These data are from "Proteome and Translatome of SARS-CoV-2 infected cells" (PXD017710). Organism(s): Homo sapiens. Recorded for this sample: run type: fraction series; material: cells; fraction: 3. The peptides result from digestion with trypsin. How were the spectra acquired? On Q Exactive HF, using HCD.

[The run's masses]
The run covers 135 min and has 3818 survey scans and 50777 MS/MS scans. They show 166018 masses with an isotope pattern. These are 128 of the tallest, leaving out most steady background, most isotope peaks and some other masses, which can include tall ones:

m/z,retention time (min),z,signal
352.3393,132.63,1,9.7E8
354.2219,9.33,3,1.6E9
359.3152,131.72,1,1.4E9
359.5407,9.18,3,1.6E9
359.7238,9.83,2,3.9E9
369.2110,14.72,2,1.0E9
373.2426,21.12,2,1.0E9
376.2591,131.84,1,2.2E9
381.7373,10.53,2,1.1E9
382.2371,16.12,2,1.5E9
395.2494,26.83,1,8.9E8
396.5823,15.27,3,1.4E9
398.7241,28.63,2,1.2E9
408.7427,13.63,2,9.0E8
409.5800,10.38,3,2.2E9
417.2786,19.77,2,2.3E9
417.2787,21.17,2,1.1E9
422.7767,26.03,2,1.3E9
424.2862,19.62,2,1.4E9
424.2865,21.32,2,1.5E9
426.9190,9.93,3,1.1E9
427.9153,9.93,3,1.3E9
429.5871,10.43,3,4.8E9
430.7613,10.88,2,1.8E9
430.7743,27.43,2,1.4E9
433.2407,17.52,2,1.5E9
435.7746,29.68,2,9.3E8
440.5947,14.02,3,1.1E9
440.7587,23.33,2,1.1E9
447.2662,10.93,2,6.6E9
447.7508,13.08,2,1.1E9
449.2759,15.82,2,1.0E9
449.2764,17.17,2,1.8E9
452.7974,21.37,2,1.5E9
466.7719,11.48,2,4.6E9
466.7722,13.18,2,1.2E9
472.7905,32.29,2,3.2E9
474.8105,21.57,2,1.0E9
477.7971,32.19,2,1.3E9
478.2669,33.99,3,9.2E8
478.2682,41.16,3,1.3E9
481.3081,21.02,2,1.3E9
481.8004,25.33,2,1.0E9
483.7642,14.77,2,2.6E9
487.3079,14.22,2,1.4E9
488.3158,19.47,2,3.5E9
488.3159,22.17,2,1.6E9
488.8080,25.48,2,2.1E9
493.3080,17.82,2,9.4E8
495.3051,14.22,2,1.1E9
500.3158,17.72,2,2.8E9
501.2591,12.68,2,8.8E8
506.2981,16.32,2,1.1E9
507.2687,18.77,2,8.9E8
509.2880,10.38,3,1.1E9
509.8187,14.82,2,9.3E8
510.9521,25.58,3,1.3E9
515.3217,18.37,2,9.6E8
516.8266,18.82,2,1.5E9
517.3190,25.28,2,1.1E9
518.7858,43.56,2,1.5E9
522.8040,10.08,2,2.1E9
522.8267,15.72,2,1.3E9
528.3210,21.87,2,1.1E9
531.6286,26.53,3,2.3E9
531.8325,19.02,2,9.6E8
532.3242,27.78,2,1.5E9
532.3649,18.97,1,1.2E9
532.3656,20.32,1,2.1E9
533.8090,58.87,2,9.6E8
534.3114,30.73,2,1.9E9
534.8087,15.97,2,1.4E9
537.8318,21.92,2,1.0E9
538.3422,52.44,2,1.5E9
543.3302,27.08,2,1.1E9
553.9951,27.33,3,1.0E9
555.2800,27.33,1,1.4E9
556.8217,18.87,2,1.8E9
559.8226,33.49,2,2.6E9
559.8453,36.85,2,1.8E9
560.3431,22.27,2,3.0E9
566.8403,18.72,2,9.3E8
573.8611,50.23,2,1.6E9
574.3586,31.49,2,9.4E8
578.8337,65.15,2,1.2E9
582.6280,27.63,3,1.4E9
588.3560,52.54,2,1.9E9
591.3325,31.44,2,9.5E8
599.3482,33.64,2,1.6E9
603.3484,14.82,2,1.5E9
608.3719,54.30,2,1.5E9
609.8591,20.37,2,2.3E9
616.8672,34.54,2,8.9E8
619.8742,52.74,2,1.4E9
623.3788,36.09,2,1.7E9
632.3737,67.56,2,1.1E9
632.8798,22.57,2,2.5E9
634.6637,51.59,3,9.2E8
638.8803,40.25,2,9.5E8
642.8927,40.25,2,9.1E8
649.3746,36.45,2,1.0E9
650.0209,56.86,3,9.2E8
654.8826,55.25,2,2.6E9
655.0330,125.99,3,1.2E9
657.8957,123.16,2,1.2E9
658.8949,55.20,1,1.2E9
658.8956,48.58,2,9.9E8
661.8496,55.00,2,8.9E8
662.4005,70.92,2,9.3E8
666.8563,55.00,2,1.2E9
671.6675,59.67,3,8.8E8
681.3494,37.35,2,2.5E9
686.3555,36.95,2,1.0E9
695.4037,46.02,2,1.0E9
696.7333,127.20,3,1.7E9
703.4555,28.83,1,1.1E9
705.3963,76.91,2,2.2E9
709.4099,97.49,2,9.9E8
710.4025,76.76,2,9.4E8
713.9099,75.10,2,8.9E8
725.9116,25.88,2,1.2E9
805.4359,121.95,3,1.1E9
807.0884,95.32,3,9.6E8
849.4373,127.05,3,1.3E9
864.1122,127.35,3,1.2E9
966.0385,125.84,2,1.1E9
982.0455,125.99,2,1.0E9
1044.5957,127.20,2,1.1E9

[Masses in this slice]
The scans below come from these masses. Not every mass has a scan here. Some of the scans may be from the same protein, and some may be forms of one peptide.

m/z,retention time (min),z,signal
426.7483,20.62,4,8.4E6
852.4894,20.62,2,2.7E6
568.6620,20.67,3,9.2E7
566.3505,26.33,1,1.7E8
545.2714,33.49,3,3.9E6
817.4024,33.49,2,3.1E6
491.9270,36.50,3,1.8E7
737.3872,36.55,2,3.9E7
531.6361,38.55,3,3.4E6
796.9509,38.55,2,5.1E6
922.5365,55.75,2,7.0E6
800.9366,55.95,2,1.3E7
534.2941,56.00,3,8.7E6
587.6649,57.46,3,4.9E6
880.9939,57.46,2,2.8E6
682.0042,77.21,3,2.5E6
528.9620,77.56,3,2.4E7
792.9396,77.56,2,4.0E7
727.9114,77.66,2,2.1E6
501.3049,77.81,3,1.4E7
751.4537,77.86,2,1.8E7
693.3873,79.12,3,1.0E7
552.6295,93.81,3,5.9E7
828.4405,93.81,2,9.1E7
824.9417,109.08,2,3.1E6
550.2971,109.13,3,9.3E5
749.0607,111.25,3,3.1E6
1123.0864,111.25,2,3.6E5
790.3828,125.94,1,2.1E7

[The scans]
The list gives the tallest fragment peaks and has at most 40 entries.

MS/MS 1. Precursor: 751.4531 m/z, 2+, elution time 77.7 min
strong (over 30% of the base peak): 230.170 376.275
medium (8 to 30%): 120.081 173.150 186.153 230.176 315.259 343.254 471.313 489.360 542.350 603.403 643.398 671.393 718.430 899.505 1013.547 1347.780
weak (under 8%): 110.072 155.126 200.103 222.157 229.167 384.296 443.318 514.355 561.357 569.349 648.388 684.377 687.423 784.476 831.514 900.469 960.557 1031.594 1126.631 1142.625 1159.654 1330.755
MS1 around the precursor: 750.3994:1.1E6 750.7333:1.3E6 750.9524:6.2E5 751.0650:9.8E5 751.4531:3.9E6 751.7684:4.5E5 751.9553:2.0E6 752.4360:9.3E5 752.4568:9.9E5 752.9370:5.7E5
Assignments:
y1+	376.28
y2+	489.36
y3+	603.40
y4+	718.43
y5+	831.51
y6+	960.56
y7+	1031.59
y8+	1159.65
b1+	343.25
b2+	471.31
b3+	542.35
b4+	671.39
b5+	784.48
b6+	899.51
b7+	1013.55
b8+	1126.63
y8-NH3+	1142.63
a1+	315.26
a2+	443.32
a3+	514.36
a4+	643.40
internal-QA	200.10
whole tag	230.17
Peptide call: [+229.1629]-LQAEIDNIK[+229.1629] (prob. 99%)
From: Keratin, type II cytoskeletal 7 (KRT7, P08729) (or a close relative)

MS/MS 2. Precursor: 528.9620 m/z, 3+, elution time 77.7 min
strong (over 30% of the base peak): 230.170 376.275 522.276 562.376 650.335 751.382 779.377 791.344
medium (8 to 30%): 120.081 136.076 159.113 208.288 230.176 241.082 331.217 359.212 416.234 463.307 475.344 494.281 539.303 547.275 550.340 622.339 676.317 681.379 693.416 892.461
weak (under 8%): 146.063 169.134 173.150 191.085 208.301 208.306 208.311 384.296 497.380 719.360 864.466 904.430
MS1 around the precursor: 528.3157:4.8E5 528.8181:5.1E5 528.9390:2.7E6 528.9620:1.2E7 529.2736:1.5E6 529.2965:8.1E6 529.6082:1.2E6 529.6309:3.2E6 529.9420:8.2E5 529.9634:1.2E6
Assignments:
y1+	376.28
y2+	475.34
y3+	562.38
y4+	693.42
b1+	359.21
b2+	522.28
b3+	650.34
b4+	779.38
b5+	892.46
a1+	331.22
a2+	494.28
a3+	622.34
a4+	751.38
a5+	864.47
imm(Y)	136.08
whole tag	230.17
Peptide call: [+229.1629]-EYQELMSVK[+229.1629] (prob. 99%)
From: Keratin, type II cytoskeletal 7 (KRT7, P08729) (or a close relative)

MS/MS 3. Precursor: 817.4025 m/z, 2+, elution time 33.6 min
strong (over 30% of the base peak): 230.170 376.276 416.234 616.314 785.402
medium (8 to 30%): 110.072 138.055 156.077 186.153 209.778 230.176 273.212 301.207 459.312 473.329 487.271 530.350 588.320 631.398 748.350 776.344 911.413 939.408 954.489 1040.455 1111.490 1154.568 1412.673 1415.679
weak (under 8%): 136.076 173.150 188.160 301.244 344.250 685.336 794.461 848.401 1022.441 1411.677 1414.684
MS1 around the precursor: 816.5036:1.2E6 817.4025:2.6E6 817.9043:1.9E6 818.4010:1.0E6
Assignments:
y1+	376.28
b1+	301.21
b2+	416.23
b3+	487.27
b4+	616.31
b5+	776.34
b6+	939.41
b7+	1040.46
b8+	1111.49
y2-CH4SO+	459.31
y3-CH4SO+	530.35
y4-CH4SO+	631.40
y5-CH4SO+	794.46
y6-CH4SO+	954.49
y8-CH4SO+	1154.57
b7-H2O+	1022.44
a1+	273.21
a4+	588.32
a5+	748.35
a6+	911.41
p-CH4SO++	785.40
imm(Y)	136.08
whole tag	230.17
Peptide call: [+229.1629]-ADAEC[+57.0215]YTAM[+15.9949]K[+229.1629] (prob. 99%)
From: Erlin-2 (ERLIN2, O94905)

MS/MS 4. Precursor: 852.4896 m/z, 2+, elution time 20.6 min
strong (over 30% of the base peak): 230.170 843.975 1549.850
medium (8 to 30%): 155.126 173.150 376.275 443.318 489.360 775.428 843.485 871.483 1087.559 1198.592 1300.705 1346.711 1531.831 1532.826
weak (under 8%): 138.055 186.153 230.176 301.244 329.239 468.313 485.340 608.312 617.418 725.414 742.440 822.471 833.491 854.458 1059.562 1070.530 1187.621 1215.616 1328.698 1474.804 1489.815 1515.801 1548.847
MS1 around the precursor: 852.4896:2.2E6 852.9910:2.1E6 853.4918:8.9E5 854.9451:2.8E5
Assignments:
y1+	376.28
y2+	489.36
y3+	617.42
y5+	833.49
b1+	329.24
b2+	485.34
b4+	742.44
b5+	871.48
b7+	1087.56
b8+	1215.62
b8++	608.31
b9+	1328.70
b2-NH3+	468.31
b4-NH3+	725.41
b5-NH3+	854.46
b7-NH3+	1070.53
b8-NH3+	1198.59
a1+	301.24
a7+	1059.56
a8+	1187.62
a9+	1300.71
p-H2O++	843.49
p-NH3++	843.98
whole tag	230.17
Peptide call: [+229.1629]-VRQEESEQIK[+229.1629] (prob. 99%)
From: Keratin, type II cytoskeletal 7 (KRT7, P08729) (or a close relative)

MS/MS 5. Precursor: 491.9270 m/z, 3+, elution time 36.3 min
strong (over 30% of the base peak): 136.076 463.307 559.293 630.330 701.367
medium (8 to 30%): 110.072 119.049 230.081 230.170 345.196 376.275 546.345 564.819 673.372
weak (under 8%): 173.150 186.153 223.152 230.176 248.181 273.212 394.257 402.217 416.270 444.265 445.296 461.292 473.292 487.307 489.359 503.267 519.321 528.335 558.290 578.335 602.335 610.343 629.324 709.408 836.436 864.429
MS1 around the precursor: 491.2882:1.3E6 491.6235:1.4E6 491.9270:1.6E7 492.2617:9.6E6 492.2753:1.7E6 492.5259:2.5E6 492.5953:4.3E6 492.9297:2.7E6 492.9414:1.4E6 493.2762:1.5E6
Assignments:
y1+	376.28
y2+	463.31
y3+	610.34
b1+	345.20
b2+	444.27
b3+	559.29
b4+	630.33
b5+	701.37
b6+	864.43
y2-H2O+	445.30
y2-H2O++	223.15
y3-CH4SO+	546.35
y4-CH4SO+	709.41
a2+	416.27
a4+	602.34
a5+	673.37
a6+	836.44
imm(Y)	136.08
whole tag	230.17
Peptide call: [+229.1629]-DVDAAYM[+15.9949]SK[+229.1629] (prob. 99%)
From: Keratin, type II cytoskeletal 7 (KRT7, P08729) (or a close relative)

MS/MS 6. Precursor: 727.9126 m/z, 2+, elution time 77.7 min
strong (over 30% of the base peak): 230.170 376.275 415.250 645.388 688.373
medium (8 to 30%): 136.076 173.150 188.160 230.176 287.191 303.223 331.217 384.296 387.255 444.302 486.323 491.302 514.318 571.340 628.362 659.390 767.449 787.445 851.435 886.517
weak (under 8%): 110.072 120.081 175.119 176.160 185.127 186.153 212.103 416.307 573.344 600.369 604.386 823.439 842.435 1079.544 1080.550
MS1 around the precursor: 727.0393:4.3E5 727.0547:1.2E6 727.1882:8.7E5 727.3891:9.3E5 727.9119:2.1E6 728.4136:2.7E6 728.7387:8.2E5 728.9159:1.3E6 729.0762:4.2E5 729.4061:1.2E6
Assignments:
y1+	376.28
y2+	491.30
y3+	604.39
y4+	767.45
b1+	331.22
b2+	444.30
b3+	573.34
b4+	688.37
b5+	851.44
b7+	1079.54
a1+	303.22
a2+	416.31
a5+	823.44
imm(Y)	136.08
whole tag	230.17
b7+ isotope	1080.55
Peptide call: [+229.1629]-TIEDYIDK[+229.1629] (prob. 99%)
From: Interleukin-1 receptor-associated kinase 4 (IRAK4, Q9NWZ3)

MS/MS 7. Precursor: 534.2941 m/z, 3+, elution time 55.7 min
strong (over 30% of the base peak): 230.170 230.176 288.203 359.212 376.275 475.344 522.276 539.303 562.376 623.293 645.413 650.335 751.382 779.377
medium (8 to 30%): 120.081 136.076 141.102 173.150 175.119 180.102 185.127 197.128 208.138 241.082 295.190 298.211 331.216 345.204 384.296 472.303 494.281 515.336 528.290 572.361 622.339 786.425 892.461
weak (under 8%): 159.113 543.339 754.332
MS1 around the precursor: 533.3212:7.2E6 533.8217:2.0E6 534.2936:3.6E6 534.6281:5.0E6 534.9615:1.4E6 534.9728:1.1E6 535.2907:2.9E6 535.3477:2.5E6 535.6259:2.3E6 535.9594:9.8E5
Compared with scan 2, the neutral mass is about 16.00 Da heavier. Shared peaks include scan 2's b1+, b2+, b3+, b4+, b5+, y1+, y2+ and y3+.
Assignments:
y1+	376.28
y2+	475.34
y3+	562.38
b1+	359.21
b2+	522.28
b3+	650.34
b4+	779.38
b5+	892.46
y4-CH4SO+	645.41
a1+	331.22
a2+	494.28
a3+	622.34
a4+	751.38
p-H2O+++	528.29
imm(Y)	136.08
whole tag	230.17
Peptide call: [+229.1629]-EYQELM[+15.9949]SVK[+229.1629] (prob. 99%)
From: Keratin, type II cytoskeletal 7 (KRT7, P08729) (or a close relative)

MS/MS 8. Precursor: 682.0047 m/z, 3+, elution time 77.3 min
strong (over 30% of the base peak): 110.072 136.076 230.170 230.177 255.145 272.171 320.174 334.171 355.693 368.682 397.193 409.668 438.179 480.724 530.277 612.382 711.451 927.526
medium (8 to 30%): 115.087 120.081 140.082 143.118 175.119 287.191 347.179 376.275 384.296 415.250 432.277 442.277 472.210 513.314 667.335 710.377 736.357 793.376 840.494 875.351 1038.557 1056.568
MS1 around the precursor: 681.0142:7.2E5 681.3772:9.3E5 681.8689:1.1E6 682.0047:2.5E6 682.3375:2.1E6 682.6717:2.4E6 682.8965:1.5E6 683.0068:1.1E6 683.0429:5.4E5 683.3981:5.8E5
Assignments:
y1+	175.12
y2+	272.17
y4+	442.28
y5+	513.31
y6+	612.38
y7+	711.45
y8+	840.49
y9+	927.53
y10+	1056.57
b1+	287.19
b2+	415.25
b3+	530.28
b4+	667.34
b4++	334.17
b5++	409.67
b6+	875.35
b6++	438.18
y2-NH3+	255.15
y10-H2O+	1038.56
imm(H)	110.07
whole tag	230.17
Peptide call: [+229.1629]-GQDHC[+47.9847]GIESEVVAGIPR (prob. 90%)
From: Cathepsin B (CTSB, P07858)

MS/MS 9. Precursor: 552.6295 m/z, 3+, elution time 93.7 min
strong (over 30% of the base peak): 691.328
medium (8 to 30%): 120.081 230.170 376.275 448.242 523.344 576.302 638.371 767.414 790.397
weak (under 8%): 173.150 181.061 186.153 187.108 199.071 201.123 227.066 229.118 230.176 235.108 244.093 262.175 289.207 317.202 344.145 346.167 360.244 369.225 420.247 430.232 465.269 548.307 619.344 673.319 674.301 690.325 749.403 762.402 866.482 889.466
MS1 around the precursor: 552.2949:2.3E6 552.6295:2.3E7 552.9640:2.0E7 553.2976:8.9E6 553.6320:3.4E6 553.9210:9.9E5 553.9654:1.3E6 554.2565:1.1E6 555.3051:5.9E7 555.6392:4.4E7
Assignments:
y1+	376.28
y2+	523.34
y2++	262.18
y3+	638.37
y4+	767.41
y5+	866.48
b1+	317.20
b2+	448.24
b3+	576.30
b4+	691.33
b5+	790.40
b6+	889.47
y4-H2O+	749.40
b2-H2O+	430.23
b4-H2O+	673.32
b4-NH3+	674.30
a1+	289.21
a2+	420.25
a3+	548.31
a5+	762.40
internal-VE-CO	201.12
internal-VE	229.12
internal-QD	244.09
internal-VED	344.15
imm(F)	120.08
whole tag	230.17
Peptide call: [+229.1629]-SMQDVVEDFK[+229.1629] (prob. 99%)
From: Keratin, type II cytoskeletal 7 (KRT7, P08729) (or a close relative)

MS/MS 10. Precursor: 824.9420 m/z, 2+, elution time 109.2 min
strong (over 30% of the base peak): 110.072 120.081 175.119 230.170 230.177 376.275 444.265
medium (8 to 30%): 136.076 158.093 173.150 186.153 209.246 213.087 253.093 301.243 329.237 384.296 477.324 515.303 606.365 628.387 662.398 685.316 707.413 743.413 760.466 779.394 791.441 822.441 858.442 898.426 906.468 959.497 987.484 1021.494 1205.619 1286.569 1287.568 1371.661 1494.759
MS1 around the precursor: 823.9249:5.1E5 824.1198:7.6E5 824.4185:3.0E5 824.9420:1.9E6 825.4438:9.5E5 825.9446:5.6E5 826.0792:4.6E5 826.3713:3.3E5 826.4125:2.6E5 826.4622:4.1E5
Assignments:
y1+	175.12
y5+	662.40
y6+	791.44
y7+	906.47
y8+	1021.49
y10+	1205.62
b1+	329.24
b2+	444.27
b3+	515.30
b4+	628.39
b5+	743.41
b6+	858.44
b7+	987.48
y1-NH3+	158.09
a1+	301.24
imm(F)	120.08
whole tag	230.17
Peptide call: [+229.1629]-VDALN[+0.9840]DEINFLR (prob. 99%)
From: Keratin, type II cytoskeletal 7 (KRT7, P08729) (or a close relative)

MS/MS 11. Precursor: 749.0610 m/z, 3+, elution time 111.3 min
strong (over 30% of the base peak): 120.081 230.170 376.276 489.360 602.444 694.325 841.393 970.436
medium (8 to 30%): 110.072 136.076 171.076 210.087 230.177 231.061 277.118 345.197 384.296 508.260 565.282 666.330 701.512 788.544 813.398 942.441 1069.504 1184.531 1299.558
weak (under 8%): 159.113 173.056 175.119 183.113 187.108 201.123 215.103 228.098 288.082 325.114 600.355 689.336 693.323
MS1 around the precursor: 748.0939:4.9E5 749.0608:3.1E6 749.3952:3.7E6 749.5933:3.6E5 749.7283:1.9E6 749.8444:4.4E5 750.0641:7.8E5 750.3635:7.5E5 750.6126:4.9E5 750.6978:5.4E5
Assignments:
y1+	376.28
y2+	489.36
y3+	602.44
y4+	701.51
y5+	788.54
b1+	345.20
b2+	508.26
b3+	565.28
b4+	694.33
b5+	841.39
b6+	970.44
b7+	1069.50
b8+	1184.53
b9+	1299.56
a4+	666.33
a5+	813.40
a6+	942.44
internal-SV-CO	159.11
internal-DG	173.06
internal-SV	187.11
internal-VD	215.10
internal-DD	231.06
internal-EF	277.12
internal-DDG	288.08
imm(F)	120.08
imm(Y)	136.08
whole tag	230.17
Peptide call: [+229.1629]-DYGEFEVDDGTSVLLK[+229.1629] (prob. 99%)
From: DNA replication complex GINS protein PSF1 (GINS1, Q14691)

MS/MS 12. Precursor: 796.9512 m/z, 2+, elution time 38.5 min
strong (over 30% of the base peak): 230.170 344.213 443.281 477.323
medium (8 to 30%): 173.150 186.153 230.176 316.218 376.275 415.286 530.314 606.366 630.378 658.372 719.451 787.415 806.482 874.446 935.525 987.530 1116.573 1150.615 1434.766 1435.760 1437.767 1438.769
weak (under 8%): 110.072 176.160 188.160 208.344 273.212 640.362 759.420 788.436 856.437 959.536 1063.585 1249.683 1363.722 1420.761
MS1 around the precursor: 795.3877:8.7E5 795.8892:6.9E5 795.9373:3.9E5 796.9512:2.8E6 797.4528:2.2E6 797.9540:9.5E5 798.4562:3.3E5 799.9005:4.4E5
Assignments:
y1+	376.28
y2+	477.32
y3+	606.37
y4+	719.45
y5+	806.48
y6+	935.53
y7+	1063.59
y8+	1150.62
y9+	1249.68
b1+	344.21
b2+	443.28
b3+	530.31
b4+	658.37
b5+	787.42
b6+	874.45
b7+	987.53
b8+	1116.57
b4-H2O+	640.36
b6-H2O+	856.44
a1+	316.22
a2+	415.29
a4+	630.38
a5+	759.42
a7+	959.54
p-NH3++	788.44
whole tag	230.17
Peptide call: [+229.1629]-NVSQESLETK[+229.1629] (prob. 99%)
From: Telomere-associated protein RIF1 (RIF1, Q5UIP0)

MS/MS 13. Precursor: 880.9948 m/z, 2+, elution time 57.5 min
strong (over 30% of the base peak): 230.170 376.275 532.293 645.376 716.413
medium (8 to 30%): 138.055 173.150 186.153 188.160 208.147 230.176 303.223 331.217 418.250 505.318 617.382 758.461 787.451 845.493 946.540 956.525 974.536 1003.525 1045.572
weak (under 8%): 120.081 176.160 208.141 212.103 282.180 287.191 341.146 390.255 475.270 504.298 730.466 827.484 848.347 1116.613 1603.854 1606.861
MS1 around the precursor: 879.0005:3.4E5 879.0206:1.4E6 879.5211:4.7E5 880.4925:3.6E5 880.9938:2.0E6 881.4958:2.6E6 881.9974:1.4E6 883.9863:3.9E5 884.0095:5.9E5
Assignments:
y1+	376.28
y2+	505.32
y4+	716.41
y5+	787.45
y7+	1003.53
y8+	1116.61
b1+	331.22
b2+	418.25
b3+	475.27
b4+	532.29
b5+	645.38
b6+	758.46
b7+	845.49
b8+	974.54
b9+	1045.57
b7-H2O+	827.48
b8-H2O+	956.53
a1+	303.22
a2+	390.26
a4+	504.30
a5+	617.38
a6+	730.47
a8+	946.54
internal-PN	212.10
internal-PNE	341.15
whole tag	230.17
Peptide call: [+229.1629]-TSGGLLSEAPNEK[+229.1629] (prob. 99%)
From: Ribosome biogenesis protein NOP53 (NOP53, Q9NZM5)

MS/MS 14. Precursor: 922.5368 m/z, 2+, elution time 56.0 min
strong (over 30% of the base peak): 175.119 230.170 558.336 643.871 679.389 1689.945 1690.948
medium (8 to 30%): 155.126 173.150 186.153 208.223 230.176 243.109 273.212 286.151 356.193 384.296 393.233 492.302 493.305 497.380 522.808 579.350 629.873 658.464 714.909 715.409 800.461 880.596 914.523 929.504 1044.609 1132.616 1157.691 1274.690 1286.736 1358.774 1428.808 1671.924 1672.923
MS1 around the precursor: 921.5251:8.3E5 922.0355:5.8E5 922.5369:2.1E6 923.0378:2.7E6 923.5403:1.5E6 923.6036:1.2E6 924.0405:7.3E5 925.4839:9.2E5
Assignments:
y1+	175.12
y5+	558.34
y7+	800.46
y8+	929.50
b2+	658.46
b5+	1044.61
b6+	1157.69
b6++	579.35
b7+	1286.74
b7++	643.87
b8++	679.39
b9+	1428.81
b9++	714.91
y2-NH3+	286.15
a1+	273.21
whole tag	230.17
b9++ isotope	715.41
Peptide call: [+229.1629]-AK[+229.1629]QEELEAALQR (prob. 99%)
From: Keratin, type II cytoskeletal 7 (KRT7, P08729) (or a close relative)

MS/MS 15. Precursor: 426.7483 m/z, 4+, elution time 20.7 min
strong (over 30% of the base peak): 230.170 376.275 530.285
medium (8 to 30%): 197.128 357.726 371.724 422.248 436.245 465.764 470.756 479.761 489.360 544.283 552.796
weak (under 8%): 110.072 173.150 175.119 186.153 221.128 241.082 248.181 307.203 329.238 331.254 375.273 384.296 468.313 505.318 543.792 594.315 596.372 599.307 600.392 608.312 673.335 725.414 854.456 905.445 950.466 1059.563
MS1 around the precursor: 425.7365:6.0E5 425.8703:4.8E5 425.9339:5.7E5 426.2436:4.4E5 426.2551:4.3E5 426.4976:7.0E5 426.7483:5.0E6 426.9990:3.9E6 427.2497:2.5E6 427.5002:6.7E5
The same neutral mass as scan 4, in a different charge state and at about the same time. Shared peaks include that scan's b1+, b8++, y1+ and y2+.
Assignments:
y1+	376.28
y2+	489.36
b1+	329.24
b3++	307.20
b4++	371.72
b5++	436.25
b6++	479.76
b7++	544.28
b8++	608.31
y3-NH3+	600.39
b2-NH3+	468.31
b3-NH3+	596.37
b4-NH3+	725.41
b5-NH3+	854.46
b6-H2O++	470.76
b8-H2O++	599.31
p-H2O++++	422.25
whole tag	230.17
Peptide call: [+229.1629]-VRQEESEQIK[+229.1629] (prob. 99%)
From: Keratin, type II cytoskeletal 7 (KRT7, P08729) (or a close relative)

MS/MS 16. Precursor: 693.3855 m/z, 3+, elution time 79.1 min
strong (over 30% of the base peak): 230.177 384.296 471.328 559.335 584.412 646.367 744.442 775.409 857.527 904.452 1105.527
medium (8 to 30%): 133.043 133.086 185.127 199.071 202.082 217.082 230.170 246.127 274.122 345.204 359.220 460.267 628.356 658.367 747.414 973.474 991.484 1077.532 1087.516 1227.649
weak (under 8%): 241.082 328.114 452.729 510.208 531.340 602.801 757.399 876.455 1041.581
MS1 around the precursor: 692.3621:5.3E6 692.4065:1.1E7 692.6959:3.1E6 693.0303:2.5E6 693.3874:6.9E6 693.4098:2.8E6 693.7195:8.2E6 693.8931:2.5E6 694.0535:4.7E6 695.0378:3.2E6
Assignments: no assignments
Peptide call: no reliable match

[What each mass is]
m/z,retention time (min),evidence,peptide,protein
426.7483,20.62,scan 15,[+229.1629]-VRQEESEQIK[+229.1629],KRT7 (or a close relative)
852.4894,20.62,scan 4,[+229.1629]-VRQEESEQIK[+229.1629],KRT7 (or a close relative)
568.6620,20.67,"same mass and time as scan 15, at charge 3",[+229.1629]-VRQEESEQIK[+229.1629],KRT7 (or a close relative)
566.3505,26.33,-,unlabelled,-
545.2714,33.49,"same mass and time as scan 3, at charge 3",[+229.1629]-ADAEC[+57.0215]YTAM[+15.9949]K[+229.1629],ERLIN2
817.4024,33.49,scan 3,[+229.1629]-ADAEC[+57.0215]YTAM[+15.9949]K[+229.1629],ERLIN2
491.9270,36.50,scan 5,[+229.1629]-DVDAAYM[+15.9949]SK[+229.1629],KRT7 (or a close relative)
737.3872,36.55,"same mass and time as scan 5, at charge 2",[+229.1629]-DVDAAYM[+15.9949]SK[+229.1629],KRT7 (or a close relative)
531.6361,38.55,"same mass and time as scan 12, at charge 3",[+229.1629]-NVSQESLETK[+229.1629],RIF1
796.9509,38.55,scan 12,[+229.1629]-NVSQESLETK[+229.1629],RIF1
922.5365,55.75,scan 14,[+229.1629]-AK[+229.1629]QEELEAALQR,KRT7 (or a close relative)
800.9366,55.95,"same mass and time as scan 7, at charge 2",[+229.1629]-EYQELM[+15.9949]SVK[+229.1629],KRT7 (or a close relative)
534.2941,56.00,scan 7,[+229.1629]-EYQELM[+15.9949]SVK[+229.1629],KRT7 (or a close relative)
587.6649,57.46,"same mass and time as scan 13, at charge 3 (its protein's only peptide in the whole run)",[+229.1629]-TSGGLLSEAPNEK[+229.1629],NOP53 (rests on one peptide)
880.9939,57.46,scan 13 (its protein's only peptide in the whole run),[+229.1629]-TSGGLLSEAPNEK[+229.1629],NOP53 (rests on one peptide)
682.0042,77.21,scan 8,[+229.1629]-GQDHC[+47.9847]GIESEVVAGIPR,CTSB
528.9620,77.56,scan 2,[+229.1629]-EYQELMSVK[+229.1629],KRT7 (or a close relative)
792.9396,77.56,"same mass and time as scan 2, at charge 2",[+229.1629]-EYQELMSVK[+229.1629],KRT7 (or a close relative)
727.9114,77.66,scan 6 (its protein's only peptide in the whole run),[+229.1629]-TIEDYIDK[+229.1629],IRAK4 (rests on one peptide)
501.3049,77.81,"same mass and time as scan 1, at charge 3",[+229.1629]-LQAEIDNIK[+229.1629],KRT7 (or a close relative)
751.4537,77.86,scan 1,[+229.1629]-LQAEIDNIK[+229.1629],KRT7 (or a close relative)
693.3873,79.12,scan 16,unlabelled,-
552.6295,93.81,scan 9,[+229.1629]-SMQDVVEDFK[+229.1629],KRT7 (or a close relative)
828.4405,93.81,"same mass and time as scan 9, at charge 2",[+229.1629]-SMQDVVEDFK[+229.1629],KRT7 (or a close relative)
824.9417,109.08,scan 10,[+229.1629]-VDALN[+0.9840]DEINFLR,KRT7 (or a close relative)
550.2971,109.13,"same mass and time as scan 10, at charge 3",[+229.1629]-VDALN[+0.9840]DEINFLR,KRT7 (or a close relative)
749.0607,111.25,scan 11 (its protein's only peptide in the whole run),[+229.1629]-DYGEFEVDDGTSVLLK[+229.1629],GINS1 (rests on one peptide)
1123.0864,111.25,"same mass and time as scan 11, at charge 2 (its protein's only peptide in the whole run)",[+229.1629]-DYGEFEVDDGTSVLLK[+229.1629],GINS1 (rests on one peptide)
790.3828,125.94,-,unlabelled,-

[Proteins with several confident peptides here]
- Scans 1, 2, 4, 5, 7, 9, 10, 14 and 15: 7 peptides of Keratin, type II cytoskeletal 7 (KRT7, P08729). These scans cover residues 87-96, 168-177, 200-208, 215-226, 318-326, 352-363 and 374-382 of its 469 residues. 1 of the peptides could also come from a close relative.